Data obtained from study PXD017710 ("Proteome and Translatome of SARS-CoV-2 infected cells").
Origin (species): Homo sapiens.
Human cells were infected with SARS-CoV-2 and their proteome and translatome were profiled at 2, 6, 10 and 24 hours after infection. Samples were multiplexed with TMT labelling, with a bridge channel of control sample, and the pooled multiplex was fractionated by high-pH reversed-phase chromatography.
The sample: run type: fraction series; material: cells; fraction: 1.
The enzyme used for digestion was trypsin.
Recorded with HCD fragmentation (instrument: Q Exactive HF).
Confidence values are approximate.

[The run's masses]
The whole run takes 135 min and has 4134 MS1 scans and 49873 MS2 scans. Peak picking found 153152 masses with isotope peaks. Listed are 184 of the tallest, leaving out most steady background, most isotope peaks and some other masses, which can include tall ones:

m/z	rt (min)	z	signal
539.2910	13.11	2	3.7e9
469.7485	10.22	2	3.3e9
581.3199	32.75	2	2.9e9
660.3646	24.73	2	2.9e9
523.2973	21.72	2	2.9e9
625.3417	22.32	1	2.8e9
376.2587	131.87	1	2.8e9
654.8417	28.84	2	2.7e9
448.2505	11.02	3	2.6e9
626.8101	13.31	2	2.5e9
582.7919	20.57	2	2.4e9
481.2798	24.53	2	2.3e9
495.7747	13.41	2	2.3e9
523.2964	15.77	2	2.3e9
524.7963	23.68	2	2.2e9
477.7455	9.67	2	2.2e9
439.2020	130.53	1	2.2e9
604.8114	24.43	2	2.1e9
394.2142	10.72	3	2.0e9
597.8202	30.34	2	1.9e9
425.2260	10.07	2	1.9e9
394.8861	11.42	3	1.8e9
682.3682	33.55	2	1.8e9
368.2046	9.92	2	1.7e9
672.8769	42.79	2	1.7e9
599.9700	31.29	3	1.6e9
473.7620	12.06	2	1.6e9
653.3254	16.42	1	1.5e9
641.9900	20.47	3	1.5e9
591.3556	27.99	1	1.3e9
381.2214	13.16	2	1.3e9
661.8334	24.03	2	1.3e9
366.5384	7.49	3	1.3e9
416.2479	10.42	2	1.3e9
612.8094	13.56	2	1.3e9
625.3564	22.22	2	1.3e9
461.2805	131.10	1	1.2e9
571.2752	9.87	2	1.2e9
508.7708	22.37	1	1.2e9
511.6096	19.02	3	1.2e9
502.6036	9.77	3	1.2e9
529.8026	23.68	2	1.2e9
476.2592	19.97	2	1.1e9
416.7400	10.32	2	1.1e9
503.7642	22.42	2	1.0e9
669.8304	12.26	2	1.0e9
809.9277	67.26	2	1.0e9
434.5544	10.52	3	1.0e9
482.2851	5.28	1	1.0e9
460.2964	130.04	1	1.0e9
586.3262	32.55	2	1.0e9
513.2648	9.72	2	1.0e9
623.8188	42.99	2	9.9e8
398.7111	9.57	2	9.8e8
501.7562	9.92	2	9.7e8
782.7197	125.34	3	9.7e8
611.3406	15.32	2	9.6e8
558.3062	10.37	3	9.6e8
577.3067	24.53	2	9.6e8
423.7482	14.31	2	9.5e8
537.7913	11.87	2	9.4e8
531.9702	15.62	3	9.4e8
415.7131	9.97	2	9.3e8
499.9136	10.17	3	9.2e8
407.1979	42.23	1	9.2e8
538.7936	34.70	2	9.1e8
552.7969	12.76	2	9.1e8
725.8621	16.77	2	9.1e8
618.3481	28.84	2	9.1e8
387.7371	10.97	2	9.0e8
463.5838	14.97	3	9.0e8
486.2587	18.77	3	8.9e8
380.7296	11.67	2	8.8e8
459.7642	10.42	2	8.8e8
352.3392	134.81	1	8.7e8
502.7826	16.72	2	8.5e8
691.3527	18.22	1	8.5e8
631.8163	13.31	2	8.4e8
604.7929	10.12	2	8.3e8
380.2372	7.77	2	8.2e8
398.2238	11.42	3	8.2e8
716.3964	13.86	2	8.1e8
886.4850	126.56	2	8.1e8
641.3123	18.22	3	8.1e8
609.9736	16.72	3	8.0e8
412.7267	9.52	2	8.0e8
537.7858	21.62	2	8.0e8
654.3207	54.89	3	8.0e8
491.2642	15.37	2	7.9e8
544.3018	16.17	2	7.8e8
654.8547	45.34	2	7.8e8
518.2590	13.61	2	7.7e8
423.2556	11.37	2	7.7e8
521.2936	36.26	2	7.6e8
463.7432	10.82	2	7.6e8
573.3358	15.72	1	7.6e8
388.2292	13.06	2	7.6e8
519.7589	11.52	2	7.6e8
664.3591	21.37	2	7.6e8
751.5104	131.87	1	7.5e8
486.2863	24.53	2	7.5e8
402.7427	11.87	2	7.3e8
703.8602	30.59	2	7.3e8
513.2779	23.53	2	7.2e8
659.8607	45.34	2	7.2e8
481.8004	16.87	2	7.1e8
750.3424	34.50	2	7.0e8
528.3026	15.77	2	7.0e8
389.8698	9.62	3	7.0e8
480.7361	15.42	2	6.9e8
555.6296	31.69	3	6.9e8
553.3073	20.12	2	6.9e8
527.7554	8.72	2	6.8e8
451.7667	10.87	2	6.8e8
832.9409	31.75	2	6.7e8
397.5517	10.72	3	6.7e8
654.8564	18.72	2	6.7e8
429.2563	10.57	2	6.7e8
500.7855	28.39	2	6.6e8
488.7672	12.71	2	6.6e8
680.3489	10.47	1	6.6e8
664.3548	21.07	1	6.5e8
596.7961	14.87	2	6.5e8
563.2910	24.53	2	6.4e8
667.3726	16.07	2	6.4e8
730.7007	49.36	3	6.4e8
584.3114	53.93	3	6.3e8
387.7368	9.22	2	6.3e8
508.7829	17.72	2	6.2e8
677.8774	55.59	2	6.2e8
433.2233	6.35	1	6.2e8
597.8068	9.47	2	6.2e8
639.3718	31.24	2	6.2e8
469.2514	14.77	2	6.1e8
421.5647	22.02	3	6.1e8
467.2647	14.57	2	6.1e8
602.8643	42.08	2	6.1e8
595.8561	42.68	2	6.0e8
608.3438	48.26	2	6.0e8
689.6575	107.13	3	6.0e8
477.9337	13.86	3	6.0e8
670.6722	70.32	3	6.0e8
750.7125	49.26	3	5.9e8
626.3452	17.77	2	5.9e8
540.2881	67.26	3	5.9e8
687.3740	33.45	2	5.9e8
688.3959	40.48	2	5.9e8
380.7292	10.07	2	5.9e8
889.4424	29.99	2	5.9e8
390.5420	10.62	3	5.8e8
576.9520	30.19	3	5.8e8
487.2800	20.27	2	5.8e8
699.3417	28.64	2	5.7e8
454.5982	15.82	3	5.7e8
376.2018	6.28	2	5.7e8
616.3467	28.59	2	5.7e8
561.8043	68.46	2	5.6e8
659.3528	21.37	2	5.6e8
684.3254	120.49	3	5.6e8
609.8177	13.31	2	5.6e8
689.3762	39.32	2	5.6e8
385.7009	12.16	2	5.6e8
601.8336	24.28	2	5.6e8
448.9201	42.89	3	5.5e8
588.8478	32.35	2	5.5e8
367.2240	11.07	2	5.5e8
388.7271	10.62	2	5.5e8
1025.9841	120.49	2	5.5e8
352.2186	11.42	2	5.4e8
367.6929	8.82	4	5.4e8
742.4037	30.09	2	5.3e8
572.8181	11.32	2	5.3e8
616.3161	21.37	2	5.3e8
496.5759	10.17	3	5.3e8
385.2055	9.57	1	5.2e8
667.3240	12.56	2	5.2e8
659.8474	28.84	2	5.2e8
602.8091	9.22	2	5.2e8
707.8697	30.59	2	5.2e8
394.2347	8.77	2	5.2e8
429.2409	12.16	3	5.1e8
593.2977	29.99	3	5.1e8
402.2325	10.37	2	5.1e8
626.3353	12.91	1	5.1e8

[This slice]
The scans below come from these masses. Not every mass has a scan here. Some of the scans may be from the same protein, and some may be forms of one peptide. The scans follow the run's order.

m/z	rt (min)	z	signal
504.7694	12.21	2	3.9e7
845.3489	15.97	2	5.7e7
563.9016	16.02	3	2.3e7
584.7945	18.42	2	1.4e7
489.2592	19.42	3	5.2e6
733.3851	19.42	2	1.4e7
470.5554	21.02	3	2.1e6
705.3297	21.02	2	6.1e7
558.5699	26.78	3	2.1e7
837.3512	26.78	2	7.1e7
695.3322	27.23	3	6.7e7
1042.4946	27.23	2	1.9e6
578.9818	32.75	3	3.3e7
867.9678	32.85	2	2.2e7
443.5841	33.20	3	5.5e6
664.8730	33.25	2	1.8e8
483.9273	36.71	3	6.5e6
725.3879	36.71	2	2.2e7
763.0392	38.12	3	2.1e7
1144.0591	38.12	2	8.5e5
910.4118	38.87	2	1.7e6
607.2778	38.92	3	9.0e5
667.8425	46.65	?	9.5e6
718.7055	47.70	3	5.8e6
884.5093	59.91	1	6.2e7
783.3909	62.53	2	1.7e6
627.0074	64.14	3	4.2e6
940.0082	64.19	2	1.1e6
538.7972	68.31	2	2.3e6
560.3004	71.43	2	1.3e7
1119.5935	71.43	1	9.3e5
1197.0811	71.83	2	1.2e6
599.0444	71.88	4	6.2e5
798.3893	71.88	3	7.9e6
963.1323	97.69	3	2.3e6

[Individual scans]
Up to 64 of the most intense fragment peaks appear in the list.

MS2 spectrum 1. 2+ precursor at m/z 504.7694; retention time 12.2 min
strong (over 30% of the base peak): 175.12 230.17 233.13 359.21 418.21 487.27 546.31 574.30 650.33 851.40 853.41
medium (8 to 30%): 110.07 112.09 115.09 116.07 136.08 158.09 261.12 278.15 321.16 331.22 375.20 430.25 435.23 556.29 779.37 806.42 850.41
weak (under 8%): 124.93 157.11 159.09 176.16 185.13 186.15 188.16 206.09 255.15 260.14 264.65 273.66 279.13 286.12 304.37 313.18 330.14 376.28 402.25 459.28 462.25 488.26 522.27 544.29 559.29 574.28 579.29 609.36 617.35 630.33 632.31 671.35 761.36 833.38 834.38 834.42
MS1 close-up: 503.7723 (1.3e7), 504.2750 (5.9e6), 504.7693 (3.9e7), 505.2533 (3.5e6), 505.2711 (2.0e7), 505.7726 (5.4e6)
Top candidate: (+229.16)-EAGSPYR [0.99]
From: Cadherin-17 (CDH17, Q12864)
Peak labels: 574.30 = b4; 175.12 = y1; 418.21 = y3-NH3; 487.27 = b3; 230.17 = whole tag; 650.33 = y6; 546.31 = a4; 359.21 = b1; 233.13 = PY-CO internal; 556.29 = b4-H2O; 158.09 = y1-NH3; 261.12 = PY internal; 321.16 = y2-NH3; 331.22 = a1; 430.25 = b2; 435.23 = y3; 112.09 = immonium R-NH3; 136.08 = immonium Y; 806.42 = a6; 579.29 = y5; 402.25 = a2; 834.42 = b6; 157.11 = y1-H2O; 459.28 = a3; 522.27 = y4; 632.31 = y6-H2O; 671.35 = b5

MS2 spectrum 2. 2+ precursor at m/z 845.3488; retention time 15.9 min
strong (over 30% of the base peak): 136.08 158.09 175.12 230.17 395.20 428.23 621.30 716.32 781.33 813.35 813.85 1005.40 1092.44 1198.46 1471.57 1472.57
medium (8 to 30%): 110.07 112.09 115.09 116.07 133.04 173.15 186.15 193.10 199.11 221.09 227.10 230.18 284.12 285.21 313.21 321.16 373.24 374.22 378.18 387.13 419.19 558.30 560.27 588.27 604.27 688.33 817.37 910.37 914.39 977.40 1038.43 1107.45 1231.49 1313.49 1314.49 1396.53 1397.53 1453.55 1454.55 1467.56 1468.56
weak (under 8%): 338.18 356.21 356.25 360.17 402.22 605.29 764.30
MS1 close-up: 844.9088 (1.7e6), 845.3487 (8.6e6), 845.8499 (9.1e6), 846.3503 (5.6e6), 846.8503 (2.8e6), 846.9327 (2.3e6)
Top candidate: (+229.16)-M(+15.99)DC(+57.02)QEC(+57.02)PEGYR [0.99]
From: Filamin-A (FLNA, P21333)
Peak labels: 813.85 = p-CH4SO(2+)+i; 395.20 = y3; 230.17 = whole tag; 175.12 = y1; 813.35 = p-CH4SO(2+); 428.23 = b2-CH4SO; 781.33 = y6; 1198.46 = y9; 621.30 = y5; 136.08 = immonium Y; 158.09 = y1-NH3; 716.32 = b4-CH4SO; 1005.40 = b6-CH4SO; 604.27 = y5-NH3; 284.12 = PEG internal; 588.27 = b3-CH4SO; 133.04 = immonium C(cam); 1314.49 = y10+i; 1313.49 = y10; 378.18 = y3-NH3; 910.37 = y7; 1231.49 = b8-CH4SO; 1038.43 = y8; 387.13 = EC(+57.02)P internal; 321.16 = y2-NH3; 112.09 = immonium R-NH3; 338.18 = y2; 764.30 = y6-NH3

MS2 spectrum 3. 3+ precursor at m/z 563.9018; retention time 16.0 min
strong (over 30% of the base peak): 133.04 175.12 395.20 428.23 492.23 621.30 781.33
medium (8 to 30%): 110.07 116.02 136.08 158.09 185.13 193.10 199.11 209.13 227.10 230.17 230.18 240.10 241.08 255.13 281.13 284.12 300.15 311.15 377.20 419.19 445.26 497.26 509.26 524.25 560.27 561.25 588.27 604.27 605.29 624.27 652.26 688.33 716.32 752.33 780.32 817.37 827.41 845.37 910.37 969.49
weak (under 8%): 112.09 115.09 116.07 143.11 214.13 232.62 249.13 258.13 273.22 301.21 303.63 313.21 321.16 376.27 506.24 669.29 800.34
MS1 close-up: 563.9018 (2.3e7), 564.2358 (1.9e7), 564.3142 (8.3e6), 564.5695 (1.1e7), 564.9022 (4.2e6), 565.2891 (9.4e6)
The same neutral mass as scan 2, at another charge and at about the same time. Recurring here: scan 2's y1, y3, y5, y6 and y7.
Top candidate: (+229.16)-M(+15.99)DC(+57.02)QEC(+57.02)PEGYR [0.99]
From: Filamin-A (FLNA, P21333)
Peak labels: 621.30 = y5; 395.20 = y3; 428.23 = b2-CH4SO; 133.04 = immonium C(cam); 175.12 = y1; 492.23 = b2; 781.33 = y6; 716.32 = b4-CH4SO; 524.25 = y4; 230.17 = whole tag; 158.09 = y1-NH3; 136.08 = immonium Y; 588.27 = b3-CH4SO; 652.26 = b3; 284.12 = PEG internal; 845.37 = b5-CH4SO; 780.32 = b4; 377.20 = b1; 604.27 = y5-NH3; 311.15 = y5(2+); 910.37 = y7; 752.33 = a4; 624.27 = a3; 506.24 = y4-H2O; 112.09 = immonium R-NH3; 321.16 = y2-NH3

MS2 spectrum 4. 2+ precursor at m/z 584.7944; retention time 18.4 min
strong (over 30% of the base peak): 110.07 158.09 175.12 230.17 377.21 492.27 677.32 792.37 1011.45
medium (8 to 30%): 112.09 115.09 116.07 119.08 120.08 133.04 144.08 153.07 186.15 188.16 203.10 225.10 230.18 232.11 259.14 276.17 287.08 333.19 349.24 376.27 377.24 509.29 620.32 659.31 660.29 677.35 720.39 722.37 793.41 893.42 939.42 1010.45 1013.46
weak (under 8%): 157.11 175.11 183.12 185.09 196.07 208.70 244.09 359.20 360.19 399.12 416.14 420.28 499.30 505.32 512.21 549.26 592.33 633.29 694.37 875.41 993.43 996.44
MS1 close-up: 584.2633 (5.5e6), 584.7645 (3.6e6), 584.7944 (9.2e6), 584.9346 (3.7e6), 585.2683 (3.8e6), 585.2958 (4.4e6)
Top candidate: (+229.16)-FDQGDTTR [0.99]
From: Junctional adhesion molecule A (F11R, Q9Y624)
Peak labels: 175.12 = y1; 230.17 = whole tag; 377.21 = y3; 492.27 = b2; 792.37 = b5; 677.32 = y6; 158.09 = y1-NH3; 112.09 = immonium R-NH3; 349.24 = a1; 377.24 = b1; 620.32 = b3; 259.14 = y2-NH3; 276.17 = y2; 660.29 = y6-NH3; 120.08 = immonium F; 677.35 = b4; 659.31 = y6-H2O; 203.10 = TT internal; 893.42 = b6; 549.26 = y5; 875.41 = b6-H2O; 244.09 = DQ internal; 360.19 = y3-NH3; 175.11 = TT-CO internal; 359.20 = y3-H2O; 185.09 = TT-H2O internal; 592.33 = a3; 416.14 = DQGD internal; 157.11 = y1-H2O

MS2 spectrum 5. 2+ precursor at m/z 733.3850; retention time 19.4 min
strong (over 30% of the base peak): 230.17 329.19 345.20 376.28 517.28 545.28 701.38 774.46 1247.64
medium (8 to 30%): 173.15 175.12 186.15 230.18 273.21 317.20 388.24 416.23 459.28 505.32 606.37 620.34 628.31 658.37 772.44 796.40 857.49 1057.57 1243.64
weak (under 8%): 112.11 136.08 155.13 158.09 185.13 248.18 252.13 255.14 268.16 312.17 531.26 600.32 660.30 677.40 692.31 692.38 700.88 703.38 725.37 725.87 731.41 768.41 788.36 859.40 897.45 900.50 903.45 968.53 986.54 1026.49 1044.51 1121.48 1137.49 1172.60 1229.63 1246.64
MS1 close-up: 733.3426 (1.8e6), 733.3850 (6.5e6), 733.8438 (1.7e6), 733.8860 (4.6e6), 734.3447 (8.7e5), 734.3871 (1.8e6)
Top candidate: (+229.16)-DAEM(+15.99)PATEK(+229.16) [0.99]
From: Filamin-A (FLNA, P21333)
Peak labels: 701.38 = p-CH4SO(2+); 545.28 = b3; 230.17 = whole tag; 774.46 = y5; 345.20 = b1; 517.28 = a3; 376.28 = y1; 628.31 = b4-CH4SO; 857.49 = y6-CH4SO; 416.23 = b2; 505.32 = y2; 606.37 = y3; 1057.57 = y8-CH4SO; 388.24 = a2; 317.20 = a1; 796.40 = b6-CH4SO; 1026.49 = b8-CH4SO; 677.40 = y4; 986.54 = y7-CH4SO; 897.45 = b7-CH4SO; 692.31 = b4; 725.37 = b5-CH4SO
Looks chimeric with: (+229.16)-DGEEAGAYDGPR, charge 2, m/z 733.34; its peaks: 175.12 = y1; 329.19 = y3; 531.26 = b3; 660.30 = b4; 788.36 = b6; 859.40 = b7; 1121.48 = y11; 1137.49 = b9

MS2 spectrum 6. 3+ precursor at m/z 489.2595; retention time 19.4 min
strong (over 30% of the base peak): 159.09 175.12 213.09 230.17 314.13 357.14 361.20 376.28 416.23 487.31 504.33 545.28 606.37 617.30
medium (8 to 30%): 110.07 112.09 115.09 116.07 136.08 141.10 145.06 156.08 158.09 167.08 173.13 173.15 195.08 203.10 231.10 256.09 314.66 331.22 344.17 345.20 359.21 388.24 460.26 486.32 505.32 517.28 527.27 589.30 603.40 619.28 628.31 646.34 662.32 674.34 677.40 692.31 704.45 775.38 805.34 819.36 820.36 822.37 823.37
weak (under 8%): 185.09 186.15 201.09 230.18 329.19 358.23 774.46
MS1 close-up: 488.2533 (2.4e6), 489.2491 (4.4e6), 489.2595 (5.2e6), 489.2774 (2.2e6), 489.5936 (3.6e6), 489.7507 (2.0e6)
The same neutral mass as scan 5, at another charge and at about the same time. Shared peaks include scan 5's b2, b3, b4, y1, y2, y3, y4 and y5.
Top candidate: (+229.16)-DAEM(+15.99)PATEK(+229.16) [0.99]
From: Filamin-A (FLNA, P21333)
Peak labels: 545.28 = b3; 376.28 = y1; 230.17 = whole tag; 487.31 = y2-H2O; 606.37 = y3; 416.23 = b2; 692.31 = b4; 517.28 = a3; 345.20 = b1; 505.32 = y2; 628.31 = b4-CH4SO; 388.24 = a2; 677.40 = y4; 527.27 = b3-H2O; 774.46 = y5

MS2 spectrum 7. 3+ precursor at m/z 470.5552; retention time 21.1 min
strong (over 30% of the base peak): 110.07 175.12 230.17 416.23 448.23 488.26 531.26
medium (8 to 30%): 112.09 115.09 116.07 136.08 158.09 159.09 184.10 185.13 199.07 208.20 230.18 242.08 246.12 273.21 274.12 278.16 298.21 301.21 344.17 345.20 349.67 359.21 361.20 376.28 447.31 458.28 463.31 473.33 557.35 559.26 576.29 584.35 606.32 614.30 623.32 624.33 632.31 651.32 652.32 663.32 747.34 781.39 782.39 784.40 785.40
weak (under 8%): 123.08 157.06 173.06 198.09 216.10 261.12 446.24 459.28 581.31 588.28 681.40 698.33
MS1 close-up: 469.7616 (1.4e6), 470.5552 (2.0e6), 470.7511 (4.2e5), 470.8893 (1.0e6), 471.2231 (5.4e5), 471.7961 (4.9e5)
Top candidate: (+229.16)-ADDTDSQSWR [0.99]
From: Isoform 8 of Filamin-B (FLNB, O75369-8)
Peak labels: 175.12 = y1; 531.26 = b3; 230.17 = whole tag; 416.23 = b2; 448.23 = y3; 158.09 = y1-NH3; 747.34 = b5; 559.26 = y4-NH3; 159.09 = immonium W; 614.30 = b4-H2O; 663.32 = y5; 361.20 = y2; 112.09 = immonium R-NH3; 301.21 = b1; 273.21 = a1; 576.29 = y4; 246.12 = SW-CO internal; 632.31 = b4; 274.12 = SW internal; 344.17 = y2-NH3; 216.10 = SQ internal; 198.09 = SQ-H2O internal

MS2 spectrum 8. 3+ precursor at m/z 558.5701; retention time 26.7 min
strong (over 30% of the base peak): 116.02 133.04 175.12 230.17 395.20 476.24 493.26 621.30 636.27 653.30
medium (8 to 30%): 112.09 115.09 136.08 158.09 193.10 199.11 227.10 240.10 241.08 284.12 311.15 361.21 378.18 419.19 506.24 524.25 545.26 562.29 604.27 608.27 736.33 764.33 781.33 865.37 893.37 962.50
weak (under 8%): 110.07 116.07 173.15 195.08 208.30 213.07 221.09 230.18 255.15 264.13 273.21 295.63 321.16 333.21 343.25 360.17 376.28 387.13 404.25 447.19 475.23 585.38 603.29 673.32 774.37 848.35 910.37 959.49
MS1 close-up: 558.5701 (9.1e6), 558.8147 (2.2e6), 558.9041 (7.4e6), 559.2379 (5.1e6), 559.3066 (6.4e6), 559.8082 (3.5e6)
Against scan 2, the neutral mass is about 15.99 Da lighter. Recurring here: scan 2's y1, y3, y5, y6 and y7.
Top candidate: (+229.16)-MDC(+57.02)QEC(+57.02)PEGYR [0.99]
From: Filamin-A (FLNA, P21333)
Peak labels: 476.24 = b2; 621.30 = y5; 395.20 = y3; 133.04 = immonium C(cam); 175.12 = y1; 636.27 = b3; 230.17 = whole tag; 764.33 = b4; 781.33 = y6; 608.27 = a3; 736.33 = a4; 136.08 = immonium Y; 524.25 = y4; 361.21 = b1; 158.09 = y1-NH3; 199.11 = PE-CO internal; 284.12 = PEG internal; 227.10 = PE internal; 893.37 = b5; 193.10 = GY-CO internal; 865.37 = a5; 604.27 = y5-NH3; 311.15 = y5(2+); 378.18 = y3-NH3; 112.09 = immonium R-NH3; 506.24 = y4-H2O; 321.16 = y2-NH3; 910.37 = y7; 333.21 = a1; 447.19 = PEGY internal; 221.09 = GY internal; 603.29 = y5-H2O; 387.13 = EC(+57.02)P internal

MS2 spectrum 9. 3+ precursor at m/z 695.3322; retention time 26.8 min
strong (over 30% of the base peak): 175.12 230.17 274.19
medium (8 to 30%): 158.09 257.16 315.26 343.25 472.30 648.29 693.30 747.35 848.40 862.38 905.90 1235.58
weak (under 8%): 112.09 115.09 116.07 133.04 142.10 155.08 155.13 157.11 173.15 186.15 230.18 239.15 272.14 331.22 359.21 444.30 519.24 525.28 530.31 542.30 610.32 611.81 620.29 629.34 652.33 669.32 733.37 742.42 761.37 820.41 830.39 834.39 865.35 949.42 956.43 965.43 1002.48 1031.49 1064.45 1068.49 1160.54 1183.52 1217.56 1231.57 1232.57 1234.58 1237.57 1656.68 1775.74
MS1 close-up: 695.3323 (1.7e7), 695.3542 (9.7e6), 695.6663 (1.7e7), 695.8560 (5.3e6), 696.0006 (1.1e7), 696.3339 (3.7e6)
Top candidate: (+229.16)-IEC(+57.02)DDK(+229.16)GDGSC(+57.02)DVR [0.99]
From: Filamin-A (FLNA, P21333) (or a close relative)
Peak labels: 274.19 = y2; 230.17 = whole tag; 175.12 = y1; 693.30 = y6; 862.38 = b5; 158.09 = y1-NH3; 315.26 = a1; 343.25 = b1; 257.16 = y2-NH3; 747.35 = b4; 905.90 = b12(2+); 472.30 = b2; 112.09 = immonium R-NH3; 611.81 = y9(2+); 530.31 = DK(+229.16)G internal; 669.32 = y10(2+); 444.30 = a2; 834.39 = a5; 865.35 = y8; 610.32 = b6(2+); 133.04 = immonium C(cam); 157.11 = y1-H2O

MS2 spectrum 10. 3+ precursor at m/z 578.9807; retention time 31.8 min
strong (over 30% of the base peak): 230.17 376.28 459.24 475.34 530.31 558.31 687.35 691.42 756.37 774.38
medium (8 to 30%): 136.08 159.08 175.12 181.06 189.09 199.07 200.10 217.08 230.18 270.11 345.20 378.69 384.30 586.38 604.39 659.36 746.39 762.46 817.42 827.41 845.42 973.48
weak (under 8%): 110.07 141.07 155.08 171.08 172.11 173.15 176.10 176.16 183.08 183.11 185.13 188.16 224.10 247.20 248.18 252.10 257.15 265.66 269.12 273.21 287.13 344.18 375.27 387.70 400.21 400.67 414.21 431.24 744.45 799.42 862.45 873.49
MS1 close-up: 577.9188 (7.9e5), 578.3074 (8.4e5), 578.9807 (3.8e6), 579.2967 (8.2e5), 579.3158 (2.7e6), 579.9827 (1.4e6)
Top candidate: (+229.16)-DNVESAQASEVK(+229.16) [0.99]
From: Cadherin-17 (CDH17, Q12864)
Peak labels: 376.28 = y1; 687.35 = b4; 558.31 = b3; 475.34 = y2; 459.24 = b2; 756.37 = b5-H2O; 774.38 = b5; 230.17 = whole tag; 691.42 = y4; 530.31 = a3; 762.46 = y5; 845.42 = b6; 604.39 = y3; 199.07 = ES-H2O internal; 159.08 = SA internal; 659.36 = a4; 345.20 = b1; 200.10 = AQ internal; 746.39 = a5; 217.08 = ES internal; 827.41 = b6-H2O; 817.42 = a6; 973.48 = b7; 189.09 = ES-CO internal; 586.38 = y3-H2O; 431.24 = a2; 287.13 = SAQ internal; 744.45 = y5-H2O; 269.12 = SAQ-H2O internal; 141.07 = SA-H2O internal; 873.49 = y6-NH3; 172.11 = AQ-CO internal

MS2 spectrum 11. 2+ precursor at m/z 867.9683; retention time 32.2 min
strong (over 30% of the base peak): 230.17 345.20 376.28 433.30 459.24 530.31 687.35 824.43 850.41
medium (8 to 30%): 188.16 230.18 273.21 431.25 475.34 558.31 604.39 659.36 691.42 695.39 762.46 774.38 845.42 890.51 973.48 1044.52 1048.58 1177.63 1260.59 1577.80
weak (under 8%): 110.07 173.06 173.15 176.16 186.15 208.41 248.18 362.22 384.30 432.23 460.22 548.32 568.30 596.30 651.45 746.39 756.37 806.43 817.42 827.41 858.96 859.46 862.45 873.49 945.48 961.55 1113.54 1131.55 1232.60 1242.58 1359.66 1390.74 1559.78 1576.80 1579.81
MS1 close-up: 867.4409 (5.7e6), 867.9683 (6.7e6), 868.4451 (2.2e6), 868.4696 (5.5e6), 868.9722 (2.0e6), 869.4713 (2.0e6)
Same neutral mass as scan 10, at another charge and at about the same time. Shared peaks include that scan's b5, b6, b7, y1, y2, y3, y4 and y5.
Top candidate: (+229.16)-DNVESAQASEVK(+229.16) [0.99]
From: Cadherin-17 (CDH17, Q12864)
Peak labels: 230.17 = whole tag; 376.28 = y1; 459.24 = b2; 687.35 = b4; 345.20 = b1; 530.31 = a3; 475.34 = y2; 973.48 = b7; 558.31 = b3; 774.38 = b5; 762.46 = y5; 691.42 = y4; 845.42 = b6; 431.25 = a2; 1048.58 = y8; 1044.52 = b8; 659.36 = a4; 1177.63 = y9; 604.39 = y3; 1260.59 = b10; 890.51 = y6; 961.55 = y7; 1131.55 = b9; 945.48 = a7; 827.41 = b6-H2O; 746.39 = a5; 756.37 = b5-H2O; 817.42 = a6; 1359.66 = b11; 859.46 = p-NH3(2+); 873.49 = y6-NH3; 1242.58 = b10-H2O; 858.96 = p-H2O(2+); 1390.74 = y11; 1232.60 = a10; 1113.54 = b9-H2O

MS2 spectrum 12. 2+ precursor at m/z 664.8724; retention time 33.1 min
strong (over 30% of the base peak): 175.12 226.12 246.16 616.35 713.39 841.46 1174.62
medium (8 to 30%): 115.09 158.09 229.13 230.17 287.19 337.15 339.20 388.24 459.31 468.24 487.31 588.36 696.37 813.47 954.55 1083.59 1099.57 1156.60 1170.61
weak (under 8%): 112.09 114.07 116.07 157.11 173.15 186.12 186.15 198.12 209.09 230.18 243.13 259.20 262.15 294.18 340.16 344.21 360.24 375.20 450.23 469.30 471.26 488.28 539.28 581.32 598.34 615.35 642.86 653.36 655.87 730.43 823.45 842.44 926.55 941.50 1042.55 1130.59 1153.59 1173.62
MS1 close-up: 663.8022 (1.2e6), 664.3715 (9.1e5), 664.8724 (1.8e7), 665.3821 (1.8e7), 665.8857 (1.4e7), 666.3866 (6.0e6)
Top candidate: (+229.16)-GTVEPQLEAR [0.99]
From: Filamin-A (FLNA, P21333)
Peak labels: 616.35 = b4; 246.16 = y2; 175.12 = y1; 841.46 = b6; 226.12 = PQ internal; 487.31 = b3; 230.17 = whole tag; 388.24 = b2; 158.09 = y1-NH3; 588.36 = a4; 459.31 = a3; 339.20 = PQL internal; 229.13 = y2-NH3; 696.37 = y6-NH3; 813.47 = a6; 287.19 = b1; 468.24 = EPQL internal; 1083.59 = b8; 954.55 = b7; 941.50 = y8; 360.24 = a2; 926.55 = a7; 842.44 = y7; 1042.55 = y9; 112.09 = immonium R-NH3; 198.12 = PQ-CO internal; 259.20 = a1; 243.13 = LE internal; 539.28 = PQLEA internal; 488.28 = y4; 471.26 = y8(2+); 655.87 = p-H2O(2+); 375.20 = y3; 598.34 = b4-H2O; 469.30 = b3-H2O; 157.11 = y1-H2O; 823.45 = b6-H2O

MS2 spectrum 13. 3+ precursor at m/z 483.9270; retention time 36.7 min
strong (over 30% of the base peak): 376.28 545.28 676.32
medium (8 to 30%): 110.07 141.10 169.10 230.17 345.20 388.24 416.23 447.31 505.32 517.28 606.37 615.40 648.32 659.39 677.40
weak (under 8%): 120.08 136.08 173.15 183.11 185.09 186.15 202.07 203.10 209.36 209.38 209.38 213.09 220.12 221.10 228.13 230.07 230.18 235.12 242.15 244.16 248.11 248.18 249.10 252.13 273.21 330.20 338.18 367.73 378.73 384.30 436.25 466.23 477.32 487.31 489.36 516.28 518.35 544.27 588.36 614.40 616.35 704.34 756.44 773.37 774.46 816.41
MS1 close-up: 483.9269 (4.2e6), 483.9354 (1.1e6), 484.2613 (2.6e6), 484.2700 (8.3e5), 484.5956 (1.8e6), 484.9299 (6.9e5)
Against scan 5, this peptide measures about 16.00 Da lighter. The peaks in common include scan 5's b1, b2, b3, y1, y2, y3, y4 and y5. Moved by the same mass: that scan's b4 to 676.32.
Top candidate: (+229.16)-DAEMPATEK(+229.16) [0.99]
From: Filamin-A (FLNA, P21333)
Peak labels: 545.28 = b3; 376.28 = y1; 676.32 = b4; 230.17 = whole tag; 517.28 = a3; 606.37 = y3; 416.23 = b2; 505.32 = y2; 345.20 = b1; 648.32 = a4; 677.40 = y4; 141.10 = PA-CO internal; 388.24 = a2; 169.10 = PA internal; 659.39 = y4-H2O; 487.31 = y2-H2O; 774.46 = y5; 756.44 = y5-H2O; 773.37 = b5; 378.73 = y5-H2O(2+); 244.16 = y2-H2O(2+); 588.36 = y3-H2O; 330.20 = y4-H2O(2+)

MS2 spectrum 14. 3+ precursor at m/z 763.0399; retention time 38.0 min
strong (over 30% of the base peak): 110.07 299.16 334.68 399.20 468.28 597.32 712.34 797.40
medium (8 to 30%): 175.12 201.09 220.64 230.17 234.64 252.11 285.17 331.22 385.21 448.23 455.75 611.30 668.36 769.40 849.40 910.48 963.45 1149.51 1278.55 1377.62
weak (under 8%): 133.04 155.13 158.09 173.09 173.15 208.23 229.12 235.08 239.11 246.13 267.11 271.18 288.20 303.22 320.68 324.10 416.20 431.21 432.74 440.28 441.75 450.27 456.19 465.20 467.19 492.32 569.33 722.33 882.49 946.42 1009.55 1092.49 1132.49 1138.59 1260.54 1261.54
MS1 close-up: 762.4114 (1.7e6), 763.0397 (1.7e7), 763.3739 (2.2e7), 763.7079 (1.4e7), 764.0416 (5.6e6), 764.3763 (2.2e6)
Top candidate: (+229.16)-THEAEIVEGENHTYC(+57.02)IR [0.99]
From: Filamin-A (FLNA, P21333)
Peak labels: 399.20 = b5(2+); 797.40 = b5; 334.68 = b4(2+); 299.16 = b3(2+); 110.07 = immonium H; 712.34 = y5; 468.28 = b2; 597.32 = b3; 668.36 = b4; 910.48 = b6; 611.30 = y4; 175.12 = y1; 1149.51 = y9; 230.17 = whole tag; 769.40 = a5; 849.40 = y6; 963.45 = y7; 455.75 = b6(2+); 1278.55 = y10; 448.23 = y3; 234.64 = b2(2+); 331.22 = b1; 201.09 = EA internal; 1377.62 = y11; 252.11 = NH internal; 239.11 = HT internal; 882.49 = a6; 1009.55 = b7; 158.09 = y1-NH3; 288.20 = y2; 416.20 = y6-H2O(2+); 133.04 = immonium C(cam); 569.33 = a3; 1261.54 = y10-NH3; 271.18 = y2-NH3; 267.11 = HE internal; 1132.49 = y9-NH3; 440.28 = a2; 431.21 = y3-NH3; 1260.54 = y10-H2O; 303.22 = a1; 467.19 = HEAE internal; 946.42 = y7-NH3; 324.10 = YC(+57.02) internal; 1138.59 = b8; 229.12 = VE internal; 450.27 = b2-H2O; 173.09 = EA-CO internal; 1092.49 = y8

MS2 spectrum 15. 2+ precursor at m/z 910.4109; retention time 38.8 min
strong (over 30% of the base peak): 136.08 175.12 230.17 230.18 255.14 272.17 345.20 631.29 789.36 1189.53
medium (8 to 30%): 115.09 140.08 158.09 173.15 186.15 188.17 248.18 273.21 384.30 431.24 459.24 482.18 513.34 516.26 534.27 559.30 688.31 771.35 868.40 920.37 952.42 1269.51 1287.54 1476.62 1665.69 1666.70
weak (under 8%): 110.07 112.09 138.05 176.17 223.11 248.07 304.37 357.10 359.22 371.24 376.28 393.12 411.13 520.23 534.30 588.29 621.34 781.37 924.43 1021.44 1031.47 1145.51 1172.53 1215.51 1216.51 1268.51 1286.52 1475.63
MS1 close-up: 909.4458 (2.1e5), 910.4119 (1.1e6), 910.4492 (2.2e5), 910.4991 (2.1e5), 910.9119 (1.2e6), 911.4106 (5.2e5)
Top candidate: (+229.16)-DNGN(+0.98)GTYSC(+57.02)SYVPR [0.99]
From: Filamin-A (FLNA, P21333)
Peak labels: 631.29 = b4; 1189.53 = y10; 136.08 = immonium Y; 230.17 = whole tag; 272.17 = y2; 345.20 = b1; 175.12 = y1; 255.14 = y2-NH3; 789.36 = b6; 516.26 = b3; 952.42 = b7; 459.24 = b2; 431.24 = a2; 158.09 = y1-NH3; 868.40 = y7; 1476.62 = y13+i; 771.35 = b6-H2O; 1269.51 = b10-H2O+i; 1287.54 = y11-NH3; 688.31 = b5; 534.30 = y4; 1475.63 = y13; 781.37 = y6; 1268.51 = b10-H2O; 411.13 = YSC(+57.02) internal; 248.07 = SC(+57.02) internal; 393.12 = YSC(+57.02)-H2O internal; 1021.44 = b8-H2O; 1286.52 = b10; 924.43 = a7; 371.24 = y3; 621.34 = y5; 112.09 = immonium R-NH3; 1031.47 = y8

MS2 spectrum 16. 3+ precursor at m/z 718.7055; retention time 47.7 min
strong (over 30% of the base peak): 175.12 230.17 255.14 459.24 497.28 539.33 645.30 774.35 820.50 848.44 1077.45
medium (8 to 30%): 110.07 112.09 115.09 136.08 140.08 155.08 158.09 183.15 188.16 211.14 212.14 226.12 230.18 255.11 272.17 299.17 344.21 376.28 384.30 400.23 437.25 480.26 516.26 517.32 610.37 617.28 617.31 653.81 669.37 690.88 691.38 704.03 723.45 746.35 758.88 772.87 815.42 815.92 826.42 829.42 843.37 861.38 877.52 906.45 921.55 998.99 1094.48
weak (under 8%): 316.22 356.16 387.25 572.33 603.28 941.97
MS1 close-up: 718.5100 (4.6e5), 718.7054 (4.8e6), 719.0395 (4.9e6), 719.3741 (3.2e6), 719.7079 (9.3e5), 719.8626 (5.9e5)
Top candidate: (+229.16)-NDGEESTDRTPLLPGAPR [0.99]
From: Sialin (SLC17A5, Q9NRA2)
Peak labels: 497.28 = y5; 820.50 = y8; 255.14 = y2-NH3; 230.17 = whole tag; 459.24 = b2; 175.12 = y1; 645.30 = b4; 539.33 = y10(2+); 774.35 = b5; 848.44 = y16(2+); 1077.45 = b8; 921.55 = y9; 272.17 = y2; 610.37 = y6; 155.08 = PG internal; 158.09 = y1-NH3; 772.87 = b12(2+); 480.26 = y5-NH3; 344.21 = b1; 226.12 = PGA internal; 211.14 = PL internal; 906.45 = b15(2+); 112.09 = immonium R-NH3; 183.15 = PL-CO internal; 861.38 = b6; 829.42 = b13(2+); 516.26 = b3; 617.28 = b9(2+); 691.38 = y13(2+)+i; 746.35 = a5; 690.88 = y13(2+); 617.31 = a4; 723.45 = y7; 400.23 = y4; 843.37 = b6-H2O; 316.22 = a1; 941.97 = b16(2+)

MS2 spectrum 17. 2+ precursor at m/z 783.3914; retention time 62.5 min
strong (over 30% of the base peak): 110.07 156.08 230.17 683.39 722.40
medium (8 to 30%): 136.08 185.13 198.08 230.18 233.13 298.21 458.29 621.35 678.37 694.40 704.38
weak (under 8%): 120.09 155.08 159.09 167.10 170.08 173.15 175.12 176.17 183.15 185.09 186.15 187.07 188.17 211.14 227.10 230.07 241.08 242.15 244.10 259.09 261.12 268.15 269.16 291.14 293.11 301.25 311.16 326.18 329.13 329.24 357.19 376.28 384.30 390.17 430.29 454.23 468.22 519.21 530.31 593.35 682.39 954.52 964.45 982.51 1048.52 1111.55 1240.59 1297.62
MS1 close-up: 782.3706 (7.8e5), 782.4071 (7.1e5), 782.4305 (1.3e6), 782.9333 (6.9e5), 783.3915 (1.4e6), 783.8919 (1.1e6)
Top candidate: (+229.16)-VEYTPYEEGLH [0.99]
From: Filamin-A (FLNA, P21333)
Peak labels: 156.08 = y1; 110.07 = immonium H; 722.40 = b4; 230.17 = whole tag; 621.35 = b3; 458.29 = b2; 704.38 = b4-H2O; 233.13 = PY-CO internal; 136.08 = immonium Y; 694.40 = a4; 329.24 = b1; 593.35 = a3; 390.17 = PYE internal; 982.51 = b6; 261.12 = PY internal; 326.18 = y3; 954.52 = a6; 269.16 = y2; 1111.55 = b7; 241.08 = EE-H2O internal; 1297.62 = b9; 430.29 = a2; 1240.59 = b8; 293.11 = EY internal; 519.21 = PYEE internal; 187.07 = EG internal; 259.09 = EE internal

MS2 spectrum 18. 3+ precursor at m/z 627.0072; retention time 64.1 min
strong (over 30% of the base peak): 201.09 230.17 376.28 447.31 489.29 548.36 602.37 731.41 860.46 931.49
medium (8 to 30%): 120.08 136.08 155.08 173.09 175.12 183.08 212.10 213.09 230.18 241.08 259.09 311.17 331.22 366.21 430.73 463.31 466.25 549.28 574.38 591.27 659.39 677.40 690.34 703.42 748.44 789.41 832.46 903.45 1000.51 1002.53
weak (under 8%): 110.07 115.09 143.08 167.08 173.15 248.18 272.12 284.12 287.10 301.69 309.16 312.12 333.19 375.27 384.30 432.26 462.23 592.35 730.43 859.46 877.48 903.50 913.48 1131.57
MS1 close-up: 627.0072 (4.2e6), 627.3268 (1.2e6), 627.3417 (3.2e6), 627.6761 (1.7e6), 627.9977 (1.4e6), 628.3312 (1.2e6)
Top candidate: (+229.16)-TTGLEEAAEAETAK(+229.16) [0.99]
From: SRSF protein kinase 2 (SRPK2, P78362)
Peak labels: 731.41 = b5; 860.46 = b6; 602.37 = b4; 376.28 = y1; 447.31 = y2; 548.36 = y3; 230.17 = whole tag; 931.49 = b7; 489.29 = b3; 201.09 = EA internal; 677.40 = y4; 430.73 = y6-NH3(2+); 259.09 = EE internal; 748.44 = y5; 173.09 = TA internal; 241.08 = EE-H2O internal; 574.38 = a4; 366.21 = y5-NH3(2+); 1002.53 = b8; 659.39 = y4-H2O; 466.25 = y7-NH3(2+); 832.46 = a6; 703.42 = a5; 155.08 = TA-H2O internal; 183.08 = EA-H2O internal; 331.22 = b1; 143.08 = AA internal; 432.26 = b2; 272.12 = EAA internal; 877.48 = y6; 115.09 = AA-CO internal; 730.43 = y5-H2O; 903.50 = a7; 1131.57 = b9; 913.48 = b7-H2O

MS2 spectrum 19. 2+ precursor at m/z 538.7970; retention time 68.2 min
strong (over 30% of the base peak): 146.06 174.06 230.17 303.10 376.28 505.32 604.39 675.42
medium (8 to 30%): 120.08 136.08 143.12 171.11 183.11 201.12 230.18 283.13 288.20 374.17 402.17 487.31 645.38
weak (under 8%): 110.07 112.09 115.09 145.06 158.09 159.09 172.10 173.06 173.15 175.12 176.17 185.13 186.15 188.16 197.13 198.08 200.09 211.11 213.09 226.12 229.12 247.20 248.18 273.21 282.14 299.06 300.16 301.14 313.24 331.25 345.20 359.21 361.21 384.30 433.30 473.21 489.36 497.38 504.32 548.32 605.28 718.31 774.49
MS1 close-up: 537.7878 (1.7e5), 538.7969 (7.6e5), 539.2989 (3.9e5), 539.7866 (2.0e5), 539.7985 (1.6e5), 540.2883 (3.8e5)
Top candidate: (+42.01)-MEVAVEK(+229.16) [0.99]
From: Transcription intermediary factor 1-alpha (TRIM24, O15164)
Peak labels: 174.06 = b1; 303.10 = b2; 505.32 = y2; 376.28 = y1; 230.17 = whole tag; 675.42 = y4; 146.06 = a1; 604.39 = y3; 402.17 = b3; 201.12 = EV-CO internal; 487.31 = y2-H2O; 143.12 = VA-CO internal; 374.17 = a3; 171.11 = VA internal; 229.12 = EV internal; 282.14 = EVA-H2O internal; 774.49 = y5; 211.11 = EV-H2O internal; 473.21 = b4; 300.16 = EVA internal

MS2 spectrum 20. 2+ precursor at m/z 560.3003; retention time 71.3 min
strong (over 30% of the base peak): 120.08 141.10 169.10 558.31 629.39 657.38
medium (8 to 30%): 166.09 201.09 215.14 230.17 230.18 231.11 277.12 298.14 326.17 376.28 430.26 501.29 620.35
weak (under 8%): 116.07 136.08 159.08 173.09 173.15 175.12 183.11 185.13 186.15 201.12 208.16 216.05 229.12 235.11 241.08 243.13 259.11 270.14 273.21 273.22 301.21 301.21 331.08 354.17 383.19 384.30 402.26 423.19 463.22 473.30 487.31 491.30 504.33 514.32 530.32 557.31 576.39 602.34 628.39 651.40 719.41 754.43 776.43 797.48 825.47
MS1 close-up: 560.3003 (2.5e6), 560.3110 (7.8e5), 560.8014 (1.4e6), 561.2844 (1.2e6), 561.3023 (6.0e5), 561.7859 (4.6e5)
Top candidate: (+229.16)-AEAGVPAEF [0.99]
From: Filamin-A (FLNA, P21333)
Peak labels: 558.31 = b4; 657.38 = b5; 169.10 = PA internal; 120.08 = immonium F; 629.39 = a5; 141.10 = PA-CO internal; 166.09 = y1; 277.12 = y2-H2O; 501.29 = b3; 230.17 = whole tag; 298.14 = PAE internal; 430.26 = b2; 201.09 = EA internal; 173.09 = EA-CO internal; 530.32 = a4; 473.30 = a3; 402.26 = a2; 825.47 = b7; 301.21 = b1; 754.43 = b6; 273.21 = a1; 463.22 = y4; 797.48 = a7

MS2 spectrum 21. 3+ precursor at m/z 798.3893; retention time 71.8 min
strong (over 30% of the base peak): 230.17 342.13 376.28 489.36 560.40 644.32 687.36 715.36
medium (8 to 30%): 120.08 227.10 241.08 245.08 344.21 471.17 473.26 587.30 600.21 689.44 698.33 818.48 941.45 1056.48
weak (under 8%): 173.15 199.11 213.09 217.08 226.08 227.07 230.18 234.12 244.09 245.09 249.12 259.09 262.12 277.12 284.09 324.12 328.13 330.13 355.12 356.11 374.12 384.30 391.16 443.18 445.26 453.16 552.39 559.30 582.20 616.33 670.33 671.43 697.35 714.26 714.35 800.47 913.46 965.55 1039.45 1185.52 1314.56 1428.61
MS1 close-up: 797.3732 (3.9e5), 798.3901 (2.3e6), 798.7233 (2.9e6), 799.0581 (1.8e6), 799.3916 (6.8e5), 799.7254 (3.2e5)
Top candidate: (+229.16)-NENGAPEDEENFEEAIK(+229.16) [0.99]
From: NEDD8-activating enzyme E1 regulatory subunit (NAE1, Q13564)
Peak labels: 715.36 = b5; 376.28 = y1; 687.36 = a5; 644.32 = b4; 489.36 = y2; 560.40 = y3; 342.13 = PED internal; 230.17 = whole tag; 120.08 = immonium F; 689.44 = y4; 818.48 = y5; 1056.48 = b8; 471.17 = PEDE internal; 587.30 = b3; 227.10 = PE internal; 941.45 = b7; 473.26 = b2; 245.08 = ED internal; 698.33 = b5-NH3; 241.08 = EE-H2O internal; 344.21 = b1; 600.21 = PEDEE internal; 199.11 = PE-CO internal; 671.43 = y4-H2O; 616.33 = a4; 714.26 = PEDEEN internal; 277.12 = FE internal; 259.09 = EE internal; 1185.52 = b9; 965.55 = y6; 800.47 = y5-H2O; 234.12 = NF-CO internal; 262.12 = NF internal; 356.11 = EDE-H2O internal; 249.12 = FE-CO internal; 227.07 = ED-H2O internal; 374.12 = EDE internal; 445.26 = a2; 391.16 = ENF internal; 697.35 = b5-H2O; 217.08 = ED-CO internal; 1314.56 = b10; 913.46 = a7; 226.08 = EN-H2O internal; 244.09 = EN internal; 559.30 = a3; 1039.45 = b8-NH3; 330.13 = EEA internal; 324.12 = PED-H2O internal; 1428.61 = b11

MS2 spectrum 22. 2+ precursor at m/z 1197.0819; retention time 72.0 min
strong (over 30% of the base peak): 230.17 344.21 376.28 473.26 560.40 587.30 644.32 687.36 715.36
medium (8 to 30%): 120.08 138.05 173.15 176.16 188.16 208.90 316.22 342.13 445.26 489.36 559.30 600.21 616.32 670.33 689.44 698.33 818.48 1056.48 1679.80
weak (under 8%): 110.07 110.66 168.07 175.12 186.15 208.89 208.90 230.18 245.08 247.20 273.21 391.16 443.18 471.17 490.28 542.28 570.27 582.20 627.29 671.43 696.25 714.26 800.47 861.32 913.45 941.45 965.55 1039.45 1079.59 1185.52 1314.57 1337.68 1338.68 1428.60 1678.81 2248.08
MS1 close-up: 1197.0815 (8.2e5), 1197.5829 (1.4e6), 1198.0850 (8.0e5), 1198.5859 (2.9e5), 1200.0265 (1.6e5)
Same neutral mass as scan 21, in a different charge state and at about the same time. Shared peaks include that scan's b10, b11, y1, y2, y3, y4, y5 and y6.
Top candidate: (+229.16)-NENGAPEDEENFEEAIK(+229.16) [0.99]
From: NEDD8-activating enzyme E1 regulatory subunit (NAE1, Q13564)
Peak labels: 230.17 = whole tag; 376.28 = y1; 644.32 = b4; 715.36 = b5; 687.36 = a5; 587.30 = b3; 344.21 = b1; 560.40 = y3; 473.26 = b2; 489.36 = y2; 445.26 = a2; 1056.48 = b8; 689.44 = y4; 342.13 = PED internal; 616.32 = a4; 698.33 = b5-NH3; 120.08 = immonium F; 316.22 = a1; 1679.80 = y12+i; 818.48 = y5; 559.30 = a3; 600.21 = PEDEE internal; 941.45 = b7; 1678.81 = y12; 965.55 = y6; 1039.45 = b8-NH3; 1428.60 = b11; 1338.68 = y9+i; 627.29 = b4-NH3; 471.17 = PEDE internal; 1079.59 = y7; 714.26 = PEDEEN internal; 1185.52 = b9; 391.16 = ENF internal; 1314.57 = b10; 671.43 = y4-H2O; 800.47 = y5-H2O; 913.45 = a7; 1337.68 = y9; 570.27 = b3-NH3; 245.08 = ED internal

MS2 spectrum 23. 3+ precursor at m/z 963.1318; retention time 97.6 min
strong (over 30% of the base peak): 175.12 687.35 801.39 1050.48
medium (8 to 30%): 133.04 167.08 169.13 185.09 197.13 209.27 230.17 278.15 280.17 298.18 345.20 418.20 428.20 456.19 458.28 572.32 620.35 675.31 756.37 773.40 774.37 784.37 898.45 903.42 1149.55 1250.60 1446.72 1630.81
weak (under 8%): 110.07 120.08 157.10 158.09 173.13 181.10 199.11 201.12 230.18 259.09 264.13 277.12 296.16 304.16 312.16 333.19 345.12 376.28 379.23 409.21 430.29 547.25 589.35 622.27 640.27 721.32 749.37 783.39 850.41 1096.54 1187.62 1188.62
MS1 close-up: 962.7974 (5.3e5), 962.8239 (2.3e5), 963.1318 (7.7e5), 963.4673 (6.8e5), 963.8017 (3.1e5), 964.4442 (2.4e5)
Top candidate: (+229.16)-DINDNPPTC(+57.02)PSPVTVFEVQENER with an M+1 precursor [0.99]
From: Cadherin-17 (CDH17, Q12864)
Peak labels: 801.39 = b5; 687.35 = b4; 1050.48 = y8; 175.12 = y1; 169.13 = PV-CO internal; 784.37 = b5-NH3; 345.20 = b1; 572.32 = b3; 280.17 = PVT-H2O internal; 1250.60 = y10; 1446.72 = y12; 774.37 = y6; 903.42 = y7; 1149.55 = y9; 278.15 = PPT-H2O internal; 675.31 = y5; 458.28 = b2; 230.17 = whole tag; 773.40 = a5; 298.18 = PVT internal; 418.20 = y3; 1630.81 = y14; 197.13 = PV internal; 898.45 = b6; 456.19 = PPTC(+57.02) internal; 133.04 = immonium C(cam); 167.08 = PS-H2O internal; 185.09 = PS internal; 158.09 = y1-NH3; 120.08 = immonium F; 296.16 = PPT internal; 547.25 = y4; 277.12 = FE internal; 640.27 = PPTC(+57.02)PS internal; 345.12 = C(+57.02)PS internal; 157.10 = PS-CO internal; 1096.54 = b8; 201.12 = VT internal; 181.10 = PT-H2O internal; 783.39 = b5-H2O; 199.11 = PT internal; 173.13 = VT-CO internal; 304.16 = y2; 430.29 = a2

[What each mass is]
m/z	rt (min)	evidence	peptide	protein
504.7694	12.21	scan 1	(+229.16)-EAGSPYR	CDH17
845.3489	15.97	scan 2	(+229.16)-M(+15.99)DC(+57.02)QEC(+57.02)PEGYR	FLNA
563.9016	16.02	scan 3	(+229.16)-M(+15.99)DC(+57.02)QEC(+57.02)PEGYR	FLNA
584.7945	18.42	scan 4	(+229.16)-FDQGDTTR	F11R
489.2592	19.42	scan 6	(+229.16)-DAEM(+15.99)PATEK(+229.16)	FLNA
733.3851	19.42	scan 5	(+229.16)-DAEM(+15.99)PATEK(+229.16)	FLNA
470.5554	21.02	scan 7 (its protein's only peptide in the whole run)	(+229.16)-ADDTDSQSWR	FLNB (rests on one peptide)
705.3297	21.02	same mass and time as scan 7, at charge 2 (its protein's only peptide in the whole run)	(+229.16)-ADDTDSQSWR	FLNB (rests on one peptide)
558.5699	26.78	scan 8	(+229.16)-MDC(+57.02)QEC(+57.02)PEGYR	FLNA
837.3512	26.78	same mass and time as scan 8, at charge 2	(+229.16)-MDC(+57.02)QEC(+57.02)PEGYR	FLNA
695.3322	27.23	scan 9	(+229.16)-IEC(+57.02)DDK(+229.16)GDGSC(+57.02)DVR	FLNA (or a close relative)
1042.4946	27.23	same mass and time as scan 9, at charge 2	(+229.16)-IEC(+57.02)DDK(+229.16)GDGSC(+57.02)DVR	FLNA (or a close relative)
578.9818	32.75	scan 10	(+229.16)-DNVESAQASEVK(+229.16)	CDH17
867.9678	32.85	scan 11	(+229.16)-DNVESAQASEVK(+229.16)	CDH17
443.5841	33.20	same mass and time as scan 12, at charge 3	(+229.16)-GTVEPQLEAR	FLNA
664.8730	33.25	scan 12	(+229.16)-GTVEPQLEAR	FLNA
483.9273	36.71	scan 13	(+229.16)-DAEMPATEK(+229.16)	FLNA
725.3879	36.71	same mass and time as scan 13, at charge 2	(+229.16)-DAEMPATEK(+229.16)	FLNA
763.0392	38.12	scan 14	(+229.16)-THEAEIVEGENHTYC(+57.02)IR	FLNA
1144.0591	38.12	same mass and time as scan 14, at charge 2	(+229.16)-THEAEIVEGENHTYC(+57.02)IR	FLNA
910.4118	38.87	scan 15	(+229.16)-DNGN(+0.98)GTYSC(+57.02)SYVPR	FLNA
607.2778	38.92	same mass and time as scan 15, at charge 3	(+229.16)-DNGN(+0.98)GTYSC(+57.02)SYVPR	FLNA
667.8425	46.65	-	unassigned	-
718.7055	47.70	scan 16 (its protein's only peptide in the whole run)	(+229.16)-NDGEESTDRTPLLPGAPR	SLC17A5 (rests on one peptide)
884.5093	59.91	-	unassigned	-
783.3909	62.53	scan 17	(+229.16)-VEYTPYEEGLH	FLNA
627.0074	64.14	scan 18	(+229.16)-TTGLEEAAEAETAK(+229.16)	SRPK2
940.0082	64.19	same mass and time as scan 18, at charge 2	(+229.16)-TTGLEEAAEAETAK(+229.16)	SRPK2
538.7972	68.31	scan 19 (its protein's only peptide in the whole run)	(+42.01)-MEVAVEK(+229.16)	TRIM24 (rests on one peptide)
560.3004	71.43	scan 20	(+229.16)-AEAGVPAEF	FLNA
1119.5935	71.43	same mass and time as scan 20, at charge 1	(+229.16)-AEAGVPAEF	FLNA
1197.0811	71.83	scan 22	(+229.16)-NENGAPEDEENFEEAIK(+229.16)	NAE1
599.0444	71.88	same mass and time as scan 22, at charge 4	(+229.16)-NENGAPEDEENFEEAIK(+229.16)	NAE1
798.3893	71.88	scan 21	(+229.16)-NENGAPEDEENFEEAIK(+229.16)	NAE1
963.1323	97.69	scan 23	(+229.16)-DINDNPPTC(+57.02)PSPVTVFEVQENER with an M+1 precursor	CDH17

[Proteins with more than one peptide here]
- Scans 1, 10, 11 and 23: 3 peptides of Cadherin-17 (CDH17, Q12864). These scans cover residues 332-354, 628-634 and 817-828 of its 832 residues.
- Scans 2, 3, 5, 6, 8, 9, 12, 13, 14, 15, 17 and 20: 8 peptides of Filamin-A (FLNA, P21333). These scans cover residues 25-33, 428-437, 621-634, 725-738, 1319-1329, 2185-2201, 2251-2259 and 2474-2484 of its 2647 residues. 1 of the peptides could also come from a close relative.